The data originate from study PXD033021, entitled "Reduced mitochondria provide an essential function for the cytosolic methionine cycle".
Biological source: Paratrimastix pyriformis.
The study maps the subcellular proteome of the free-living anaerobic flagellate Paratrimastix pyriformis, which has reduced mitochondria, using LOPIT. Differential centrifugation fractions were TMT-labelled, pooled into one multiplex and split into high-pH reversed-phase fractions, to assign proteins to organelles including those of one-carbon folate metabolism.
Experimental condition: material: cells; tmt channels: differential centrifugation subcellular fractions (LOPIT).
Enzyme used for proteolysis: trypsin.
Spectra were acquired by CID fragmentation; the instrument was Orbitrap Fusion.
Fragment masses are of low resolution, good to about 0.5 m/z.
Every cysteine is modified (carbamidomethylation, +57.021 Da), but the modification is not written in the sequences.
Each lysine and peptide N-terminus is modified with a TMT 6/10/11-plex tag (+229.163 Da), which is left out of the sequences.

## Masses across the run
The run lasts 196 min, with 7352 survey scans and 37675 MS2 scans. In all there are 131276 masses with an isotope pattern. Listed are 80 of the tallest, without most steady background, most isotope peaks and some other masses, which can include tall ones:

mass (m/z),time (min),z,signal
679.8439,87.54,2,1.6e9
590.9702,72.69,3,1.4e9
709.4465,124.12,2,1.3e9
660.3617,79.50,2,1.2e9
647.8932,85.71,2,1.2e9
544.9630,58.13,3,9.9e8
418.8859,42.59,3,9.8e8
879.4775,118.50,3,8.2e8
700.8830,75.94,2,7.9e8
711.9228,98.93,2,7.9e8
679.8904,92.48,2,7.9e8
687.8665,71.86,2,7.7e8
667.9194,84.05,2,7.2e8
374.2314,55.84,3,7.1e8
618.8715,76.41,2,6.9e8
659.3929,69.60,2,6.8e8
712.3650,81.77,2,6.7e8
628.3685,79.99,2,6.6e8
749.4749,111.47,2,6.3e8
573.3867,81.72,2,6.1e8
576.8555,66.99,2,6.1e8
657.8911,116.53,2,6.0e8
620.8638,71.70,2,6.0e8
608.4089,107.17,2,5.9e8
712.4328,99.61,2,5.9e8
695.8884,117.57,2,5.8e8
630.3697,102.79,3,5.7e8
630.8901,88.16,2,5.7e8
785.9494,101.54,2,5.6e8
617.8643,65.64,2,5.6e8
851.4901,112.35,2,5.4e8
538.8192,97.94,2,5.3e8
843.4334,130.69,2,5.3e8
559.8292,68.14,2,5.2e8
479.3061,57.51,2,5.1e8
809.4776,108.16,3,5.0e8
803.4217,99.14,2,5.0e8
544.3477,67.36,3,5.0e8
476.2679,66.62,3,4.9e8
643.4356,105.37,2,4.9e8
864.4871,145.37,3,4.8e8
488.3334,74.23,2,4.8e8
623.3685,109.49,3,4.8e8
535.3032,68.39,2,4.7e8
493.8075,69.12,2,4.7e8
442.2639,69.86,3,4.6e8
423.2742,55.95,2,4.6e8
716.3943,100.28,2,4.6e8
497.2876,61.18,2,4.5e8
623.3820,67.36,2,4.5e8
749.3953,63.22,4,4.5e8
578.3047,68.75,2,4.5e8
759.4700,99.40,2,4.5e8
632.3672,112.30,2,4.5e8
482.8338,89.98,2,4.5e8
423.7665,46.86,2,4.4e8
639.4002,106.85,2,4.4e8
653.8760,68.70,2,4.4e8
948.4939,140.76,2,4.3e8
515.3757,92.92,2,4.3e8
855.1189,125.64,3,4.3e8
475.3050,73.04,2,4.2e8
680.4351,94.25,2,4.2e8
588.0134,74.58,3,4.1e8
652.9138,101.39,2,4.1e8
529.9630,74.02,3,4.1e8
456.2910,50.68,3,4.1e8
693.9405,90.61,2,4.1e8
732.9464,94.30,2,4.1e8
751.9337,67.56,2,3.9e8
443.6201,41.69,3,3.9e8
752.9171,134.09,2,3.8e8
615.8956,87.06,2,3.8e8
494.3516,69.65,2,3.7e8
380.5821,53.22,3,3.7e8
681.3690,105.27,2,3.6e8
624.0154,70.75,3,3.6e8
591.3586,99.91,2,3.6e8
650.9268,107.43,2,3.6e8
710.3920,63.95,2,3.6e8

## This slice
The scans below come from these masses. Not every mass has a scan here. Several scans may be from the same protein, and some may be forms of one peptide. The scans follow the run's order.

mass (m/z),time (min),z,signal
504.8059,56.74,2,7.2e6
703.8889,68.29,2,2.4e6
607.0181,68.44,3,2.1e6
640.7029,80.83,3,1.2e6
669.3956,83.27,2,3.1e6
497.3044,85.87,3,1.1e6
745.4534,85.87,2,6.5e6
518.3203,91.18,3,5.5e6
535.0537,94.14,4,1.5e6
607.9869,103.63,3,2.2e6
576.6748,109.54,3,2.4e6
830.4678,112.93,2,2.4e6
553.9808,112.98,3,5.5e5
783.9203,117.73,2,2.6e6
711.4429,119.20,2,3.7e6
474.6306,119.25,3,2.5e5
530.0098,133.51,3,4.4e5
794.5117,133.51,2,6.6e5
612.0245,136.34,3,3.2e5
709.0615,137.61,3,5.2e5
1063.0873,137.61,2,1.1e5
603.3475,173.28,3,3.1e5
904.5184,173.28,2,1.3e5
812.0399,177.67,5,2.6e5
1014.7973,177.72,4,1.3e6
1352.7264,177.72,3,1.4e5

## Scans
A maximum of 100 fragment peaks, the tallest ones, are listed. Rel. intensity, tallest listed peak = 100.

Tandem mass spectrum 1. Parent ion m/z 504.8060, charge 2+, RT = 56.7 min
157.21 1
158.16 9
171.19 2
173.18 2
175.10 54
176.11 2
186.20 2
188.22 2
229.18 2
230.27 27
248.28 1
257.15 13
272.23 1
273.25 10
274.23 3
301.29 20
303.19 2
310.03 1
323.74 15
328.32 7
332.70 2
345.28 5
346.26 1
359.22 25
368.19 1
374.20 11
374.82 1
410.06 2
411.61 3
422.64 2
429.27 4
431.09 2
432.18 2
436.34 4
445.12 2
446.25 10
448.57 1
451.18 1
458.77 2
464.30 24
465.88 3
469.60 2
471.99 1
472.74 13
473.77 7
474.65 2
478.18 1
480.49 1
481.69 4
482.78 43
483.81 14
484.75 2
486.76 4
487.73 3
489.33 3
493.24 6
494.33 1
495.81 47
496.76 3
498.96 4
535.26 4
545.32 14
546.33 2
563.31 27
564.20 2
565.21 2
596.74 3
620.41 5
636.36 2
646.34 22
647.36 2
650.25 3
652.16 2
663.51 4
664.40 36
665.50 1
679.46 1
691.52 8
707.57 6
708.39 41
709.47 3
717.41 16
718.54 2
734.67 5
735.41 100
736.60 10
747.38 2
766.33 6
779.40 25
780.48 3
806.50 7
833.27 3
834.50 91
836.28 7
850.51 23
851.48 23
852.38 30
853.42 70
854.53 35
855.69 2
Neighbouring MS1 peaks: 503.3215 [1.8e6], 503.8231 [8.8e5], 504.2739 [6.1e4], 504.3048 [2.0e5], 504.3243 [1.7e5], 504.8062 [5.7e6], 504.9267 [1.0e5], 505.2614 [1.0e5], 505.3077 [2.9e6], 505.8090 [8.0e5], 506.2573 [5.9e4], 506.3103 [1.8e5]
Candidate sequences:
1. AYVTAVR 99%
Fragment matches: y1-NH3 (158.16) | y1 (175.10) | y2-NH3 (257.15) | a1 (273.25) | b1 (301.29) | y3 (345.28) | y4-NH3 (429.27) | a2 (436.34) | y4 or b2-H2O (446.25) | b2 (464.30) | prec-H2O(2+) (495.81) | a3 (535.26) | y5 or b3-H2O (545.32) | b3 (563.31) | b3 13C (564.20) | a4 (636.36) | b4-H2O (646.34) | b4-H2O 13C (647.36) | b4 (664.40) | b4 13C (665.50) | y6 (708.39) | y6 13C (709.47) | b5-H2O (717.41) | b5-H2O 13C (718.54) | b5 (735.41) | b5 13C (736.60) | a6 (806.50) | b6 (834.50)

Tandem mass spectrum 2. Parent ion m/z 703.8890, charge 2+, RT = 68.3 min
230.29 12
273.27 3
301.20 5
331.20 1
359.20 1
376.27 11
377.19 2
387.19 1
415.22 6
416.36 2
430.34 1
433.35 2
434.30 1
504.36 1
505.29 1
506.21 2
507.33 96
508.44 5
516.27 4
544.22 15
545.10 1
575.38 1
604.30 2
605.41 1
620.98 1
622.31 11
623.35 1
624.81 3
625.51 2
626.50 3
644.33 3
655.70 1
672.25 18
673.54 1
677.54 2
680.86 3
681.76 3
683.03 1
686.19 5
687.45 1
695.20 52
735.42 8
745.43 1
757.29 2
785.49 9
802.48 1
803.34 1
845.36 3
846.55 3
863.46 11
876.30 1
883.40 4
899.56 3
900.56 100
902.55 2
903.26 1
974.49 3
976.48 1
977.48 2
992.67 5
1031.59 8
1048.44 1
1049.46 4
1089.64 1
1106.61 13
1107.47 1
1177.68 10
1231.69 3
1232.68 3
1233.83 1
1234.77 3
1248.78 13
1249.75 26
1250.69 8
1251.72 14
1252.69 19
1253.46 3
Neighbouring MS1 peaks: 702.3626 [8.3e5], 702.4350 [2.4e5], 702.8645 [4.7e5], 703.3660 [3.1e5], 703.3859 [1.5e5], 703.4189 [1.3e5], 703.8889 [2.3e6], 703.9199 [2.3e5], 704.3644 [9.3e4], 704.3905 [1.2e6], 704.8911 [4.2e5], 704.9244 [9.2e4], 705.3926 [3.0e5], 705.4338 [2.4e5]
Candidate sequences:
1. ANEQLDMK 99%
Fragment matches: a1 (273.27) | b1 (301.20) | y1 (376.27) | y1 13C (377.19) | b2 (415.22) | b2 13C (416.36) | y2 (507.33) | y2 13C (508.44) | a3 (516.27) | b3 (544.22) | b3 13C (545.10) | y3 (622.31) | y3 13C (623.35) | a4 (644.33) | b4 (672.25) | prec-H2O(2+) (695.20) | y4 (735.42) | b5 (785.49) | y5-NH3 (846.55) | y5 (863.46) | b6-NH3 (883.40) | b6 (900.56) | y6-H2O (974.49) | b7 (1031.59) | y7 (1106.61) | y7 13C (1107.47)

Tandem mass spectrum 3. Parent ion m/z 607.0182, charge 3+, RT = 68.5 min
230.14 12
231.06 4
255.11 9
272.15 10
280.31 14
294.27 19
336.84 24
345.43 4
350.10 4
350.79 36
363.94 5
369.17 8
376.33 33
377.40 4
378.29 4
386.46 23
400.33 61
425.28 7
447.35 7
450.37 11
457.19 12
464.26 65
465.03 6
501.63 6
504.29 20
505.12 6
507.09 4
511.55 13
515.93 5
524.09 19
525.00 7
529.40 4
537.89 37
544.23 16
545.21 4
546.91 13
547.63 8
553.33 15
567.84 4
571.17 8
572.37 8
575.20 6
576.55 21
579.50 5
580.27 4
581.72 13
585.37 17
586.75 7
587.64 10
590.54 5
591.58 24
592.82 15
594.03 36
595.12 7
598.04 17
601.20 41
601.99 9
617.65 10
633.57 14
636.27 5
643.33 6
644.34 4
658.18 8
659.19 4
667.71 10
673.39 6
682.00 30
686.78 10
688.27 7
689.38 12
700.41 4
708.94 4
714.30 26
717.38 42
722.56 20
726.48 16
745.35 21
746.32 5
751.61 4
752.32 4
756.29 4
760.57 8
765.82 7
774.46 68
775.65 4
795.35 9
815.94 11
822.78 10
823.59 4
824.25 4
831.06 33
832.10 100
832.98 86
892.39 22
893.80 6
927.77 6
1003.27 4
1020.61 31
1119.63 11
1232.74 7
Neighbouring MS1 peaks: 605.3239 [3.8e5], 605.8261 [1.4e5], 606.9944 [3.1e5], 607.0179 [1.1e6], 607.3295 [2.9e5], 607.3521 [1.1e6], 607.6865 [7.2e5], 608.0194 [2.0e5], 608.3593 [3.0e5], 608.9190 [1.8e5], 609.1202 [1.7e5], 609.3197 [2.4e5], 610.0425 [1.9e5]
Candidate sequences:
1. KIVQFCQANPR 99%
Fragment matches: y2-NH3 (255.11) | y2 (272.15) | b1(2+) (294.27) | b2(2+) (350.79) | y3-NH3 (369.17) | y3 (386.46) | b3(2+) (400.33) | y4 (457.19) | b4(2+) (464.26) | b5(2+) (537.89) | y5 (585.37) | b1 (587.64) | prec-H2O(3+) (601.20) | b7(2+) (682.00) | b8(2+) (717.38) | y6 (745.35) | y6 13C (746.32) | b9(2+) (774.46) | y7 (892.39) | b4 (927.77) | y8 (1020.61) | y9 (1119.63) | y10 (1232.74)

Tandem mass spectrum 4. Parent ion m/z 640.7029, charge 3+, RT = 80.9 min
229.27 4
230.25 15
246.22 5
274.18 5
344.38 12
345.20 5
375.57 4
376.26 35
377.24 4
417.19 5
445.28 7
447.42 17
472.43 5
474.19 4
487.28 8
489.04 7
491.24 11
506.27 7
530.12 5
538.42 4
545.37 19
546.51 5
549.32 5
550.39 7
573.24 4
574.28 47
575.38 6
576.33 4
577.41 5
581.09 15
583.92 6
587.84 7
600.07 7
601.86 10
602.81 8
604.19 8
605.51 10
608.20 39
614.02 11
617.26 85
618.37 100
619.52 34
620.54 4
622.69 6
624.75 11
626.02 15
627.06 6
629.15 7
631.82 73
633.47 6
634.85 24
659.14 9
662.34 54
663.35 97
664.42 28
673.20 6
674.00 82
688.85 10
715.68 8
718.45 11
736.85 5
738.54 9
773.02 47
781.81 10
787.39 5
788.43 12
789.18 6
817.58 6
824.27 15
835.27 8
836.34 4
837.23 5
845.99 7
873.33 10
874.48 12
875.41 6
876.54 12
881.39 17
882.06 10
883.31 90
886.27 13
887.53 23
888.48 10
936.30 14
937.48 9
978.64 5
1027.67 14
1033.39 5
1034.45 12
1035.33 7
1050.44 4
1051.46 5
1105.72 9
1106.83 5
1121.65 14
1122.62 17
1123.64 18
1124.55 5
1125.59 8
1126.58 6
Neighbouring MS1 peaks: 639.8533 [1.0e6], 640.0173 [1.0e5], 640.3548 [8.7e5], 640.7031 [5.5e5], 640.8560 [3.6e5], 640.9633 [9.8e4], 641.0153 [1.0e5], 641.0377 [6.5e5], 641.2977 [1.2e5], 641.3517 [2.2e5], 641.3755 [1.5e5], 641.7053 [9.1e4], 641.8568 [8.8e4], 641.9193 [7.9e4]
Candidate sequences: none found

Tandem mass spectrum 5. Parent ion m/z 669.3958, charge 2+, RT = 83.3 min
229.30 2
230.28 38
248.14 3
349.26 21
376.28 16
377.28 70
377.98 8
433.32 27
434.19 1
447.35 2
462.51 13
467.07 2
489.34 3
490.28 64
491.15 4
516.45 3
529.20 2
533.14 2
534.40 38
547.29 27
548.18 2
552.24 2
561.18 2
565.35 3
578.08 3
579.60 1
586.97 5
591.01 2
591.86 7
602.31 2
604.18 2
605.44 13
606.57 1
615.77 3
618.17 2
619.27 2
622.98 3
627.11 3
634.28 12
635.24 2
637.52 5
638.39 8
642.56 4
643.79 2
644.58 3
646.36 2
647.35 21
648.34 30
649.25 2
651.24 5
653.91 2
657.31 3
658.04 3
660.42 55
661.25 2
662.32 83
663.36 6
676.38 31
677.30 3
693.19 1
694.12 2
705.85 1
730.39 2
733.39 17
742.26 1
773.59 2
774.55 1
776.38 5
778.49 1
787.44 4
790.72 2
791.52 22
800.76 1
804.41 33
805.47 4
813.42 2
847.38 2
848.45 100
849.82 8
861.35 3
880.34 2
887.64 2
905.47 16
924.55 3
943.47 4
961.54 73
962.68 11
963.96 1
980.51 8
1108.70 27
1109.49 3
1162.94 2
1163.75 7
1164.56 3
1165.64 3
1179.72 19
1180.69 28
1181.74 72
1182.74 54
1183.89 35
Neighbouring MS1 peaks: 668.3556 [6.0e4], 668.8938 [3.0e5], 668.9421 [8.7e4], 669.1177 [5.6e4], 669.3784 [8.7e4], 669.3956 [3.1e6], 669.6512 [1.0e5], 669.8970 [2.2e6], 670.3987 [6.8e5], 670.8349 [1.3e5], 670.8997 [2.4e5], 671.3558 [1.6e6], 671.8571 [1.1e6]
Candidate sequences:
1. FLGEGATGK 99%
Fragment matches: a1 (349.26) | y1 (376.28) | b1 (377.28) | y2 (433.32) | y2 13C (434.19) | b2 (490.28) | b2 13C (491.15) | y3 (534.40) | b3 (547.29) | b3 13C (548.18) | y4 (605.44) | y4 13C (606.57) | a4 (648.34) | prec-H2O(2+) (660.42) | y5 (662.32) | y5 13C (663.36) | b4 (676.38) | b4 13C (677.30) | b5 (733.39) | y6 (791.52) | b6 (804.41) | b6 13C (805.47) | y7 (848.45) | b7 (905.47) | y8-H2O (943.47) | y8 (961.54) | y8 13C (962.68)

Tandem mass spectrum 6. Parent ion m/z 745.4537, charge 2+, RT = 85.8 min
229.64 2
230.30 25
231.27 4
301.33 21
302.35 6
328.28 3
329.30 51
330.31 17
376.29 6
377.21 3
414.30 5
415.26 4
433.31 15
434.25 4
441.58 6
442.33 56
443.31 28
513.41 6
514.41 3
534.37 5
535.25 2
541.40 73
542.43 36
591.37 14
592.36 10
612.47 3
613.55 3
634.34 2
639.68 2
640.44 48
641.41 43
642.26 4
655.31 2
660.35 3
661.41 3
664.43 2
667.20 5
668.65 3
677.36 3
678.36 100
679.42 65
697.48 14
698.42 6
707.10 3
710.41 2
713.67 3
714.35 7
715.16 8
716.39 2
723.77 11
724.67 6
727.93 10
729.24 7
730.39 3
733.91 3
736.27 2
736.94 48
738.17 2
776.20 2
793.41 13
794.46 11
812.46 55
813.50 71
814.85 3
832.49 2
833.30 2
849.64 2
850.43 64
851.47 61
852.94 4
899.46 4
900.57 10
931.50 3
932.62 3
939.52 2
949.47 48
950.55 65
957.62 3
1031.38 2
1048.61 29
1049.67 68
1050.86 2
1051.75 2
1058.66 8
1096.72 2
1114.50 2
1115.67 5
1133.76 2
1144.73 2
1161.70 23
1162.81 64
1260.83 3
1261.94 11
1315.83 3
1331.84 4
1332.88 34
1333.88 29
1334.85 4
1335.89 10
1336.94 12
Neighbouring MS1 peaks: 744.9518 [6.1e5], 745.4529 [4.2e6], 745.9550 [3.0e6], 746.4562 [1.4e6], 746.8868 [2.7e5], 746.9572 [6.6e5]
Candidate sequences:
1. VIVVGDSGTGK 99%
Fragment matches: a1 (301.33) | b1 (329.30) | y1 (376.29) | a2 (414.30) | y2 (433.31) | y2 13C (434.25) | b2 (442.33) | a3 (513.41) | y3 (534.37) | y3 13C (535.25) | b3 (541.40) | y4 (591.37) | a4 (612.47) | b4 (640.44) | y5-H2O (660.35) | y5 (678.36) | b5 (697.48) | b5 13C (698.42) | y6 (793.41) | b6 (812.46) | y7-H2O (832.49) | y7 (850.43) | b7 (899.46) | y8-H2O (931.50) | y8 (949.47) | y9 (1048.61) | b10 (1114.50) | y10-NH3 (1144.73) | y10 (1161.70)

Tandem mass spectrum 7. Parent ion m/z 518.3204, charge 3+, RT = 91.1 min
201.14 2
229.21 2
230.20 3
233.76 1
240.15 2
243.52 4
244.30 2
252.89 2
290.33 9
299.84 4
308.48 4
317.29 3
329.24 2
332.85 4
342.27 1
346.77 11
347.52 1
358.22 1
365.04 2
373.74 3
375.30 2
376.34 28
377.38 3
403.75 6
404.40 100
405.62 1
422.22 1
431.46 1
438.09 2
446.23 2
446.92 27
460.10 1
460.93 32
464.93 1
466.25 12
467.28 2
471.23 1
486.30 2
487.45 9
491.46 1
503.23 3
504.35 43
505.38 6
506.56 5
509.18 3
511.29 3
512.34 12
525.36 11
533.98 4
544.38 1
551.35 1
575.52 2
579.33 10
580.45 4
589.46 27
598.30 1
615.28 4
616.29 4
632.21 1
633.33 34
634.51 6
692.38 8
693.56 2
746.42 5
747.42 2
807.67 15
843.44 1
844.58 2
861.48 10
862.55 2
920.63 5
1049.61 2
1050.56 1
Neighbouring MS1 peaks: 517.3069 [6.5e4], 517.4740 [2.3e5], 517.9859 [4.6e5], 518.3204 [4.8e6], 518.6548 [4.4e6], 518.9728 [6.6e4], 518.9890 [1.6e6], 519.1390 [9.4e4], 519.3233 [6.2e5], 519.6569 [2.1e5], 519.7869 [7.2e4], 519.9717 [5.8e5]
Candidate sequences:
1. VHLLDIEQK 99%
Fragment matches: b3(2+) (290.33) | y3(2+) (317.29) | b4(2+) (346.77) | y4(2+) (373.74) | y1 (376.34) | y1 13C (377.38) | b5(2+) (404.40) | b6(2+) (460.93) | b2 (466.25) | b2 13C (467.28) | y2 (504.35) | y2 13C (505.38) | prec-H2O(3+) (512.34) | b7(2+) (525.36) | b3 (579.33) | b8(2+) (589.46) | y3-H2O (615.28) | y3 (633.33) | y3 13C (634.51) | b4 (692.38) | b4 13C (693.56) | y4 (746.42) | y4 13C (747.42) | y5 (861.48) | y5 13C (862.55) | b6 (920.63) | b7 (1049.61) | b7 13C (1050.56)

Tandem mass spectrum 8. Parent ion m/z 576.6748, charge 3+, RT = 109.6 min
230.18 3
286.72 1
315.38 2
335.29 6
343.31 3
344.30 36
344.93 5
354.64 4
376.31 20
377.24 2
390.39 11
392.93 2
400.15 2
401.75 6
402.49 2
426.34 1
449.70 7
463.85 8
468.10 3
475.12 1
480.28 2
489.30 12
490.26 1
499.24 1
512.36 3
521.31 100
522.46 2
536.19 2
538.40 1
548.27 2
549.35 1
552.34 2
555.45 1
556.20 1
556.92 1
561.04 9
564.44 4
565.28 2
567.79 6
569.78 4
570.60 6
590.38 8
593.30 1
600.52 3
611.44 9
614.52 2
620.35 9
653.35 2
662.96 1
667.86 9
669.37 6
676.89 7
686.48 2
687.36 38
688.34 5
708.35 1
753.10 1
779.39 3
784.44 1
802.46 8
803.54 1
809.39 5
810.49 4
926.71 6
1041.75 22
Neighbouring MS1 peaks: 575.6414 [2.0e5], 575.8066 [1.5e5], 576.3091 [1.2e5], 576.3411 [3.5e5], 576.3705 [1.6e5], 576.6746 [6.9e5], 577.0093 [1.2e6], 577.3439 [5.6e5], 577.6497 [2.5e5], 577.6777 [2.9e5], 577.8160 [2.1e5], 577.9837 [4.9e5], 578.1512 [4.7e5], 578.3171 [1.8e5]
Candidate sequences:
1. IHIDAFDPTLK 99%
Fragment matches: b1 (343.31) | y4(2+) (344.30) | b4(2+) (354.64) | y1 (376.31) | y1 13C (377.24) | b5(2+) (390.39) | y5(2+) (401.75) | b6(2+) (463.85) | b2 (480.28) | y2 (489.30) | y2 13C (490.26) | b7-H2O(2+) (512.36) | b7(2+) (521.31) | b8-H2O(2+) (561.04) | b8(2+) (569.78) | y3 (590.38) | b9-H2O(2+) (611.44) | b9(2+) (620.35) | b10-H2O(2+) (667.86) | y4-H2O (669.37) | b10(2+) (676.89) | y4 (687.36) | y4 13C (688.34) | b5 (779.39) | y5 (802.46) | y5 13C (803.54) | b7 (1041.75)

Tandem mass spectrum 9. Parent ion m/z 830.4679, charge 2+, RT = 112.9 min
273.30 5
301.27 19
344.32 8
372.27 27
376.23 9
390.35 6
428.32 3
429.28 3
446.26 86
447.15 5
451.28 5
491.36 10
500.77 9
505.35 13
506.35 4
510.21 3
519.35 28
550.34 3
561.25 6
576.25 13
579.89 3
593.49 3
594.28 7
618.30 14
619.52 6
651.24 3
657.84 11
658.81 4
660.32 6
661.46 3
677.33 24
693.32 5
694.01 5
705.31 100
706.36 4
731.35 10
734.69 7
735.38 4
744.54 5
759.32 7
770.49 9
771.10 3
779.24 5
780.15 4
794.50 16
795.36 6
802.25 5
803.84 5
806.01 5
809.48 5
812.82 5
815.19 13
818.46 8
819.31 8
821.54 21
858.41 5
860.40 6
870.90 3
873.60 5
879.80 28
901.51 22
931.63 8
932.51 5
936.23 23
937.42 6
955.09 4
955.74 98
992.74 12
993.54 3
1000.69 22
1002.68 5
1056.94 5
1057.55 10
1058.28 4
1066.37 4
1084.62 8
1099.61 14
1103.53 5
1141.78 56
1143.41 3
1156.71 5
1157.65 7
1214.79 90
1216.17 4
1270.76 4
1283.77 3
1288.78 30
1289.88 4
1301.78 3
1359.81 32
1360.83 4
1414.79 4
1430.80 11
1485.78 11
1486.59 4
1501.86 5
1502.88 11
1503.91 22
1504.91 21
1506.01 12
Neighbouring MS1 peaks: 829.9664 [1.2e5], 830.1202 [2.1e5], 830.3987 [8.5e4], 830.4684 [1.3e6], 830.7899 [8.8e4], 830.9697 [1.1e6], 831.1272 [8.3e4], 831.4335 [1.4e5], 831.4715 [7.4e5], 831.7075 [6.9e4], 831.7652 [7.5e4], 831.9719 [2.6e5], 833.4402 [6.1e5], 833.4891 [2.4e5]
Candidate sequences:
1. AAFGEPVVVDSLAR 99%
Fragment matches: a1 (273.30) | b1 (301.27) | a2 (344.32) | b2 (372.27) | y4-H2O (428.32) | y4 (446.26) | y4 13C (447.15) | a3 (491.36) | b3 (519.35) | y5 (561.25) | b4 (576.25) | y6 (660.32) | y6 13C (661.46) | a5 (677.33) | b5 (705.31) | b5 13C (706.36) | prec-H2O(2+) (821.54) | y8 (858.41) | b7 (901.51) | y9 (955.74) | b8 (1000.69) | y10 (1084.62) | b9 (1099.61) | y11 (1141.78) | b10 (1214.79) | y12-H2O (1270.76) | b11-H2O (1283.77) | y12 (1288.78) | y12 13C (1289.88) | b11 (1301.78) | y13 (1359.81) | y13 13C (1360.83) | b12 (1414.79) | b13 (1485.78) | b13 13C (1486.59)

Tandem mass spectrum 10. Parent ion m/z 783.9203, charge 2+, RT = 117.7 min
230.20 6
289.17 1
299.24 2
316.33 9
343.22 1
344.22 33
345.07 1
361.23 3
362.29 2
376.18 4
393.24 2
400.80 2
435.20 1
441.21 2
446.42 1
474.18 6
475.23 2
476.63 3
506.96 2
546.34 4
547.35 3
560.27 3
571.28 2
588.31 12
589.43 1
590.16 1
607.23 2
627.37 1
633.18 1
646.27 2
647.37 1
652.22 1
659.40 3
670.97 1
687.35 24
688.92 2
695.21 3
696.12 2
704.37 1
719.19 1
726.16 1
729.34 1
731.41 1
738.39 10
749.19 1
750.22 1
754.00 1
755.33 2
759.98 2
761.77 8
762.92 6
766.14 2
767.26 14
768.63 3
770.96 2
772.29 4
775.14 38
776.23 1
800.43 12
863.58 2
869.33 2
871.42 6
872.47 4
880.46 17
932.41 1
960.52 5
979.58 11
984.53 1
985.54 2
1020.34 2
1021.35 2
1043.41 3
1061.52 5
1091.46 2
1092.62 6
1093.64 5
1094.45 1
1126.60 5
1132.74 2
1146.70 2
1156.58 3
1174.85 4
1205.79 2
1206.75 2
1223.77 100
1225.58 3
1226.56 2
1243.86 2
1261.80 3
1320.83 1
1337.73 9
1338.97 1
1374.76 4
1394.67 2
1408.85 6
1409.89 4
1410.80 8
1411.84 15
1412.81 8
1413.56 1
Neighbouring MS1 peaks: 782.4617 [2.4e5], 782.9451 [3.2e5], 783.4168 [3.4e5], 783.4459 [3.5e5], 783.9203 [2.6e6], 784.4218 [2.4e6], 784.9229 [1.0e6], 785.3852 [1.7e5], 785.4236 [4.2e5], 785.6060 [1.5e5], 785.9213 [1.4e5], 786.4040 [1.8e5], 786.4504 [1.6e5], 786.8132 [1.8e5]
Candidate sequences:
1. NPFVICTISMR 99%
Fragment matches: a1 (316.33) | b1 (344.22) | y3-NH3 (376.18) | b2 (441.21) | a3 (560.27) | b3 (588.31) | b3 13C (589.43) | y5 (607.23) | a4 (659.40) | b4 (687.35) | y6 (767.26) | prec-H2O(2+) (775.14) | b5 (800.43) | y7 (880.46) | b6 (960.52) | y8 (979.58) | b7 (1061.52) | y9 (1126.60) | b8-H2O (1156.58) | y10 (1223.77) | b9 (1261.80) | b10-H2O (1374.76)

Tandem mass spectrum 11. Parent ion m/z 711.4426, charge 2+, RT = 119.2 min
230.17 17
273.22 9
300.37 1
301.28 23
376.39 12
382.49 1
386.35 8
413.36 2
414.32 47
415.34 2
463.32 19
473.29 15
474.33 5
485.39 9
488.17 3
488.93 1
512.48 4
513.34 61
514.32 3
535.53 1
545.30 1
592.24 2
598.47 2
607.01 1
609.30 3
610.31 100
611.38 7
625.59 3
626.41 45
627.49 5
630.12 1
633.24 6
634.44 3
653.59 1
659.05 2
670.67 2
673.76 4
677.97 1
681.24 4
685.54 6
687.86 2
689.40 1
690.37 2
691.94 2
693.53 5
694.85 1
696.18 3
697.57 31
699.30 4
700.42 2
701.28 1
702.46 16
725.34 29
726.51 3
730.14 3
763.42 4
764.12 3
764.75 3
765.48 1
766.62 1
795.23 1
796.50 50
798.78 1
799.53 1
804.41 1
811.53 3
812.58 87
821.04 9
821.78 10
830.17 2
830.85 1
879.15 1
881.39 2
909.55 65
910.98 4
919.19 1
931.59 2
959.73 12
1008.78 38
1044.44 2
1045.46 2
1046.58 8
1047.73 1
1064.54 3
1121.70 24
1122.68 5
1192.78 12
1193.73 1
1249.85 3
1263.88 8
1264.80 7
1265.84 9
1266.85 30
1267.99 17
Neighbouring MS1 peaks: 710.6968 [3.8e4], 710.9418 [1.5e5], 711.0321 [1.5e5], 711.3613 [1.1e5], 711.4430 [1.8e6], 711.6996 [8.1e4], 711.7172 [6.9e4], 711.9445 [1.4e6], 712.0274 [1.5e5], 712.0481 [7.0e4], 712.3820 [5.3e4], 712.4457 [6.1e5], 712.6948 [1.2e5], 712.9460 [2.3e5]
Candidate sequences:
1. ALVLADFSK 99%
Fragment matches: a1 (273.22) | b1 (301.28) | y1 (376.39) | a2 (386.35) | b2 (414.32) | b2 13C (415.34) | y2 (463.32) | a3 (485.39) | b3 (513.34) | b3 13C (514.32) | y3 (610.31) | y3 13C (611.38) | b4 (626.41) | b4 13C (627.49) | b5 (697.57) | prec-H2O(2+) (702.46) | y4 (725.34) | y4 13C (726.51) | y5 (796.50) | b6 (812.58) | y6 (909.55) | a7 (931.59) | b7 (959.73) | y7 (1008.78) | b8 (1046.58) | b8 13C (1047.73) | y8 (1121.70) | y8 13C (1122.68)

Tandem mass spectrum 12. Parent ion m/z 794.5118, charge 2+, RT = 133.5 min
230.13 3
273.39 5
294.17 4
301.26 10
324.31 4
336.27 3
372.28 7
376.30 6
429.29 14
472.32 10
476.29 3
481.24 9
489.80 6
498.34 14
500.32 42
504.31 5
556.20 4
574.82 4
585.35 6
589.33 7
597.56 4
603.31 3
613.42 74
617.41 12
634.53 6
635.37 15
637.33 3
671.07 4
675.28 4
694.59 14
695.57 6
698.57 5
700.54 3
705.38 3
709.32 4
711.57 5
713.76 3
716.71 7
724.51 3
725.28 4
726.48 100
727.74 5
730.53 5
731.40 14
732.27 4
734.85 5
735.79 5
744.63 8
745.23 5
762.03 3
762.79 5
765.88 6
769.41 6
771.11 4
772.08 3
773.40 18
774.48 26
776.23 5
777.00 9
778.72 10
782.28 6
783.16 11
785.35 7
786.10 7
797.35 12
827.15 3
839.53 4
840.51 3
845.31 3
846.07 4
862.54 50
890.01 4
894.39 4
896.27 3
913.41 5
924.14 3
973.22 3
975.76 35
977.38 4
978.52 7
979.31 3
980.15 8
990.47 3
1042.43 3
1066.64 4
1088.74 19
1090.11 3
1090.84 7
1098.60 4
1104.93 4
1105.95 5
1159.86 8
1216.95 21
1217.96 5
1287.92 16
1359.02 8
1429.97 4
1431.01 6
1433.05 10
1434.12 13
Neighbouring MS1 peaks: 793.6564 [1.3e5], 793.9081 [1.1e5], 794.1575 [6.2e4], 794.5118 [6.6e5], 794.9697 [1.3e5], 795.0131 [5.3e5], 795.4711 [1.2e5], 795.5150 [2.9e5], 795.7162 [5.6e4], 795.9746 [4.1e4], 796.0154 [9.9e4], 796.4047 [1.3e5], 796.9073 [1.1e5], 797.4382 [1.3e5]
Candidate sequences:
1. AAGALLAPPVPILR 99%
Fragment matches: b1 (301.26) | b2 (372.28) | b3 (429.29) | a4 (472.32) | y4 (498.34) | b4 (500.32) | a5 (585.35) | y5 (597.56) | b5 (613.42) | y6 (694.59) | y6 13C (695.57) | a6 (698.57) | b6 (726.48) | y7-NH3 (774.48) | y8 (862.54) | y9 (975.76) | y10 (1088.74) | b10 (1090.84) | y11 (1159.86) | y12 (1216.95) | y12 13C (1217.96) | y13 (1287.92)

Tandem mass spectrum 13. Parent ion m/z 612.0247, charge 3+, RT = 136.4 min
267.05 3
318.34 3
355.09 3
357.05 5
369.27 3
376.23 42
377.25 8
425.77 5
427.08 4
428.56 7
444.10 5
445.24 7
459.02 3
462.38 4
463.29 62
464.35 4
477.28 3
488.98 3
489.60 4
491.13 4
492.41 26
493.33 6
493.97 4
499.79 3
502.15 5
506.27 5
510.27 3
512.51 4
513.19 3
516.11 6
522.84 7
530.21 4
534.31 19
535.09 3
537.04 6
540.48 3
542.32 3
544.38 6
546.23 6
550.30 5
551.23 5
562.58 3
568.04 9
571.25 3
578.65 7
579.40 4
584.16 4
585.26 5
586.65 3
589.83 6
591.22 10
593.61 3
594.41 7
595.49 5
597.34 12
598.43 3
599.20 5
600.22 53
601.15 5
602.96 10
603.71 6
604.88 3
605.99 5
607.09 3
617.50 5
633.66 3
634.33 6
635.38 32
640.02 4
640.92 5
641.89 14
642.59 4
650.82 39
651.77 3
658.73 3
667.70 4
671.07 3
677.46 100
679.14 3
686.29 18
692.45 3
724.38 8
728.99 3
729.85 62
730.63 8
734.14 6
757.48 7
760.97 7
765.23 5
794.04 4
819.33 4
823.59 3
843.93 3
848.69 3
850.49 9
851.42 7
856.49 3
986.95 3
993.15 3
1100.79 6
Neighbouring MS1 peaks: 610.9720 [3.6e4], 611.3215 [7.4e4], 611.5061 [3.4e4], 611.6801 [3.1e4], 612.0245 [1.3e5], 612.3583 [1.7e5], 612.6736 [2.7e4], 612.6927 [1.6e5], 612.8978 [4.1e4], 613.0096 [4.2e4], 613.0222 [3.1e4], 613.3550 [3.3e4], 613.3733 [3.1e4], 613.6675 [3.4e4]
Candidate sequences:
1. IVDSLVEDVTASK 99%
Fragment matches: y1 (376.23) | y1 13C (377.25) | y2-H2O (445.24) | y2 (463.29) | y2 13C (464.35) | y3 (534.31) | b9-H2O(2+) (591.22) | b9(2+) (600.22) | y4 (635.38) | b10-H2O(2+) (641.89) | b10(2+) (650.82) | b11-H2O(2+) (677.46) | b11(2+) (686.29) | b12(2+) (729.85) | b5 (757.48) | b6 (856.49)

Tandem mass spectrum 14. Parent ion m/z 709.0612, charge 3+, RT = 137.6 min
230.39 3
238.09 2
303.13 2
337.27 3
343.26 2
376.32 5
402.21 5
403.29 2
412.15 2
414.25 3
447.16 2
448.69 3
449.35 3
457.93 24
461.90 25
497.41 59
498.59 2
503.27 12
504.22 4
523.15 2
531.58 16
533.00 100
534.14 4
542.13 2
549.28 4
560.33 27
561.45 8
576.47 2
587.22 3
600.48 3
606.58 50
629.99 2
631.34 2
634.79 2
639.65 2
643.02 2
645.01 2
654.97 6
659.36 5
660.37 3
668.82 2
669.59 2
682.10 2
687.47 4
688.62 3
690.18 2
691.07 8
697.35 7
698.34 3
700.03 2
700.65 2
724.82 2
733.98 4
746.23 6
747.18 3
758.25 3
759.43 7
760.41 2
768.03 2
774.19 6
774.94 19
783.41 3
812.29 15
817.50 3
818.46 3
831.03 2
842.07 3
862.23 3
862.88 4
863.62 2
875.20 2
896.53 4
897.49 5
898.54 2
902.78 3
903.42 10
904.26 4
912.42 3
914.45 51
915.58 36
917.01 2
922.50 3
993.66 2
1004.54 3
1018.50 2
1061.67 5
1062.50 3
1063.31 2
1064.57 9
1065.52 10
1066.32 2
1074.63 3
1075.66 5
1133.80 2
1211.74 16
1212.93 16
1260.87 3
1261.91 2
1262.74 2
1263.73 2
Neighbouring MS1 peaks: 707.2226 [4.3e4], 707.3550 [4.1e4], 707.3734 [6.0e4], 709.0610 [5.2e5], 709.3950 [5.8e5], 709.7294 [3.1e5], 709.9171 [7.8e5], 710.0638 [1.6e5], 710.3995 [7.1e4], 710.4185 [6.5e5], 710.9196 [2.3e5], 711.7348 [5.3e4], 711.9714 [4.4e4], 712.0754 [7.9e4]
Candidate sequences:
1. TFAPLYAAFPASVGTVQR 99%
Fragment matches: y2 (303.13) | y3 (402.21) | y3 13C (403.29) | y9(2+) (457.93) | b6(2+) (461.90) | b7(2+) (497.41) | y4 (503.27) | y4 13C (504.22) | y10(2+) (531.58) | b8(2+) (533.00) | b3 (549.28) | y5 (560.33) | y5 13C (561.45) | b9(2+) (606.58) | b10(2+) (654.97) | y6 (659.36) | y6 13C (660.37) | b12(2+) (733.98) | b5 (759.43) | b5 13C (760.41) | b13(2+) (783.41) | b14(2+) (812.29) | y8 (817.50) | b16-H2O(2+) or b16-NH3(2+) (903.42) | y9 (914.45) | y9 13C (915.58) | b6 (922.50) | y10 (1061.67) | y10 13C (1062.50) | b8 (1064.57) | b9 (1211.74)

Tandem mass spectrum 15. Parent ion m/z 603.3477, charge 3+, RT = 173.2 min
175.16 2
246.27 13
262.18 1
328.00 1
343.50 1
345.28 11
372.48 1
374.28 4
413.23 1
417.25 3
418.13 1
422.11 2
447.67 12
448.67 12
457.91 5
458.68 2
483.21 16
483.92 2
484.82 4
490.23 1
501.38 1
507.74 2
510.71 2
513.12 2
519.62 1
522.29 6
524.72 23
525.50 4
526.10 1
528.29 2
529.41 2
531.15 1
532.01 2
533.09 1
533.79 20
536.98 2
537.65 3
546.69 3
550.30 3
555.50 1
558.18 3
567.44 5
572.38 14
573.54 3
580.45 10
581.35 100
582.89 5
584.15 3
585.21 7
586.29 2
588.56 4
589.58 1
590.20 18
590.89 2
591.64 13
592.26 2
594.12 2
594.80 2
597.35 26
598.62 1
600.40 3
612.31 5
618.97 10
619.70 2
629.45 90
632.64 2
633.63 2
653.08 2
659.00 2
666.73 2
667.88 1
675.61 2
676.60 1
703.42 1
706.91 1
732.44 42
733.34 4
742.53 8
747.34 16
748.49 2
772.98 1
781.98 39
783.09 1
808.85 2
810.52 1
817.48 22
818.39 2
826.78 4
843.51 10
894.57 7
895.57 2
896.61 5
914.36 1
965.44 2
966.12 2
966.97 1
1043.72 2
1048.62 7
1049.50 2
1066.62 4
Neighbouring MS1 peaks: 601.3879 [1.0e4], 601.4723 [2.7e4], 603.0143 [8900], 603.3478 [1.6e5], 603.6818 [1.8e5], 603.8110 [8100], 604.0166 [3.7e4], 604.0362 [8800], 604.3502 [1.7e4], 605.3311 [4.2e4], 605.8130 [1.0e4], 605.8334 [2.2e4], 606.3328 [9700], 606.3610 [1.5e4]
Candidate sequences:
1. VAEAFFATIGNLVAR 99%
Fragment matches: y1 (175.16) | y2 (246.27) | y3 (345.28) | y9(2+) (457.91) | b7(2+) (483.21) | b8(2+) (533.79) | y5 (572.38) | y5 13C (573.54) | b9-H2O(2+) (581.35) | b9(2+) (590.20) | prec-H2O(3+) (597.35) | b4 (600.40) | b10(2+) (618.97) | y6 (629.45) | b12(2+) (732.44) | y7 (742.53) | b5 (747.34) | b5 13C (748.49) | b13(2+) (781.98) | b14(2+) (817.48) | y8 (843.51) | b6 (894.57) | b6 13C (895.57) | y9-H2O (896.61) | b7 (965.44) | b8-H2O (1048.62) | b8-H2O 13C (1049.50) | b8 (1066.62)

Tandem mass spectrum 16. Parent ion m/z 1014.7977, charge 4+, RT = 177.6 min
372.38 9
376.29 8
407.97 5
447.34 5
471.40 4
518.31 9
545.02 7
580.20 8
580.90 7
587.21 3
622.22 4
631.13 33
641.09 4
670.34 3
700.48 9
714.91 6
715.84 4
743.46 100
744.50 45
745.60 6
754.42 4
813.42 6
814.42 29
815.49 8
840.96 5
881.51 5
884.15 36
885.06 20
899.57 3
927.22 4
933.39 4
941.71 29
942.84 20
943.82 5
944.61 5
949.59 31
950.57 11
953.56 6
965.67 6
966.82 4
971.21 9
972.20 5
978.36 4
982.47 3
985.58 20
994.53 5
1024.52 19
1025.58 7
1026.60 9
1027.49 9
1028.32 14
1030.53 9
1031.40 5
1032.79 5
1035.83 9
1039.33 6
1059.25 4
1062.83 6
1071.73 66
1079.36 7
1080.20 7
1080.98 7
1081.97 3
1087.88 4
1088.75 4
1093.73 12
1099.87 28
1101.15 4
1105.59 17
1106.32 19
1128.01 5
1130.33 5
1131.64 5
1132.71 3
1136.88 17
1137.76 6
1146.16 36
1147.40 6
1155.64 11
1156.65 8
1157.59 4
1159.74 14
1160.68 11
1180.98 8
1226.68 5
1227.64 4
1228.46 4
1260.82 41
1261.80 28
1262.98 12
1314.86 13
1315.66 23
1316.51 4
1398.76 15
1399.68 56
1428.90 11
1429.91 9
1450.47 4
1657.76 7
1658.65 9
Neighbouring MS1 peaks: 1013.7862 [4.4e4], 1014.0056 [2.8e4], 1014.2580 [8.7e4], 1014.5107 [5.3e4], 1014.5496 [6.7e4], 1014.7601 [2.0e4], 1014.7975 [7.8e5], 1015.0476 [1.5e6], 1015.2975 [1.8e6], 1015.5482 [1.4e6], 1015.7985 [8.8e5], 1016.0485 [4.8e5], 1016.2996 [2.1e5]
Candidate sequences:
1. EDLLLQFATPAPTATTSTAMPSVEDLIAQAPGAAAK 99%
Fragment matches: y6(2+) (372.38) | y1 (376.29) | y2 (447.34) | y3 (518.31) | b9(2+) (631.13) | b4 (700.48) | y6 (743.46) | y6 13C (744.50) | y7 (814.42) | y7 13C (815.49) | y16(2+) (884.15) | b6 (941.71) | b6 13C (942.84) | y17(2+) (949.59) | y19-H2O(2+) (1026.60) | y19(2+) or b18-H2O(2+) (1035.83) | y20(2+) (1079.36) | b7 (1088.75) | b20-H2O(2+) (1136.88) | b8 (1159.74) | b8 13C (1160.68) | b9 (1260.82) | b9 13C (1261.80) | y25(2+) (1314.86) | y27(2+) (1398.76) | b11 (1428.90) | b11 13C (1429.91)

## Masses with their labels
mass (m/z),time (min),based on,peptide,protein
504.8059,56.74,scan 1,AYVTAVR,Coatomer subunit alpha (CopA) (A0ABQ8UL54)
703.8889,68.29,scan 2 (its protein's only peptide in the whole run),ANEQLDMK,SNF7 family protein (A0ABQ8UN83) (rests on one peptide)
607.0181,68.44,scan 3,KIVQFCQANPR,Coatomer subunit alpha (CopA) (A0ABQ8UL54)
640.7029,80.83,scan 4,unassigned,-
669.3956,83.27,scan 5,FLGEGATGK,MAP/microtubule affinity-regulating kinase 3 (A0ABQ8UQG4)
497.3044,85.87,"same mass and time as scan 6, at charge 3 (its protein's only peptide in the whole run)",VIVVGDSGTGK,Lightoid family protein (A0ABQ8UUV2) (rests on one peptide)
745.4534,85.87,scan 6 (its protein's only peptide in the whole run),VIVVGDSGTGK,Lightoid family protein (A0ABQ8UUV2) (rests on one peptide)
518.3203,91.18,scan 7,VHLLDIEQK,Coatomer subunit alpha (CopA) (A0ABQ8UL54)
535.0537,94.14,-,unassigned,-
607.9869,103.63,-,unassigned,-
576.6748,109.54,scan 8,IHIDAFDPTLK,MAP/microtubule affinity-regulating kinase 3 (A0ABQ8UQG4)
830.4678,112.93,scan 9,AAFGEPVVVDSLAR,Uncharacterized protein (A0ABQ8U6N1)
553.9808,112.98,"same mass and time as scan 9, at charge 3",AAFGEPVVVDSLAR,Uncharacterized protein (A0ABQ8U6N1)
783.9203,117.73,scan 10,NPFVICTISMR,Coatomer subunit alpha (CopA) (A0ABQ8UL54)
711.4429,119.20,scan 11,ALVLADFSK,Coatomer subunit alpha (CopA) (A0ABQ8UL54)
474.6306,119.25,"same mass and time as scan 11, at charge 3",ALVLADFSK,Coatomer subunit alpha (CopA) (A0ABQ8UL54)
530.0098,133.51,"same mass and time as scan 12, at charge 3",AAGALLAPPVPILR,Coatomer subunit alpha (CopA) (A0ABQ8UL54)
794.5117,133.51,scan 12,AAGALLAPPVPILR,Coatomer subunit alpha (CopA) (A0ABQ8UL54)
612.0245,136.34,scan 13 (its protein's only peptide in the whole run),IVDSLVEDVTASK,Protein kinase domain-containing protein (A0ABQ8UME0) (rests on one peptide)
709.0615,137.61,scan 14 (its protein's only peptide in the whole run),TFAPLYAAFPASVGTVQR,Transport protein particle (TRAPP) component (A0ABQ8UJB8) (rests on one peptide)
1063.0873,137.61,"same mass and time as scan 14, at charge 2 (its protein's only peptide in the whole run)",TFAPLYAAFPASVGTVQR,Transport protein particle (TRAPP) component (A0ABQ8UJB8) (rests on one peptide)
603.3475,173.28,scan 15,VAEAFFATIGNLVAR,Uncharacterized protein (A0ABQ8U6N1)
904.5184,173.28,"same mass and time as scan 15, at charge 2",VAEAFFATIGNLVAR,Uncharacterized protein (A0ABQ8U6N1)
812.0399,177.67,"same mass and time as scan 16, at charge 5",EDLLLQFATPAPTATTSTAMPSVEDLIAQAPGAAAK,Coatomer subunit alpha (CopA) (A0ABQ8UL54)
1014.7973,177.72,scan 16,EDLLLQFATPAPTATTSTAMPSVEDLIAQAPGAAAK,Coatomer subunit alpha (CopA) (A0ABQ8UL54)
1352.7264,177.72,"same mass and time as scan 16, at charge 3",EDLLLQFATPAPTATTSTAMPSVEDLIAQAPGAAAK,Coatomer subunit alpha (CopA) (A0ABQ8UL54)

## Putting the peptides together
- Scans 1, 3, 7, 10, 11, 12 and 16: 7 peptides of Coatomer subunit alpha (CopA) (PAPYR_4014, A0ABQ8UL54). These scans cover residues 471-479, 818-853, 872-885, 1113-1121, 1136-1142, 1215-1225 and 1236-1246 of its 1286 residues.
- Scans 5 and 8: 2 peptides of MAP/microtubule affinity-regulating kinase 3 (PAPYR_3677, A0ABQ8UQG4). These scans cover residues 12-20 and 38-48 of its 441 residues.
- Scans 9 and 15: 2 peptides of Uncharacterized protein (PAPYR_10154, A0ABQ8U6N1). These scans cover residues 198-211 and 273-287 of its 371 residues.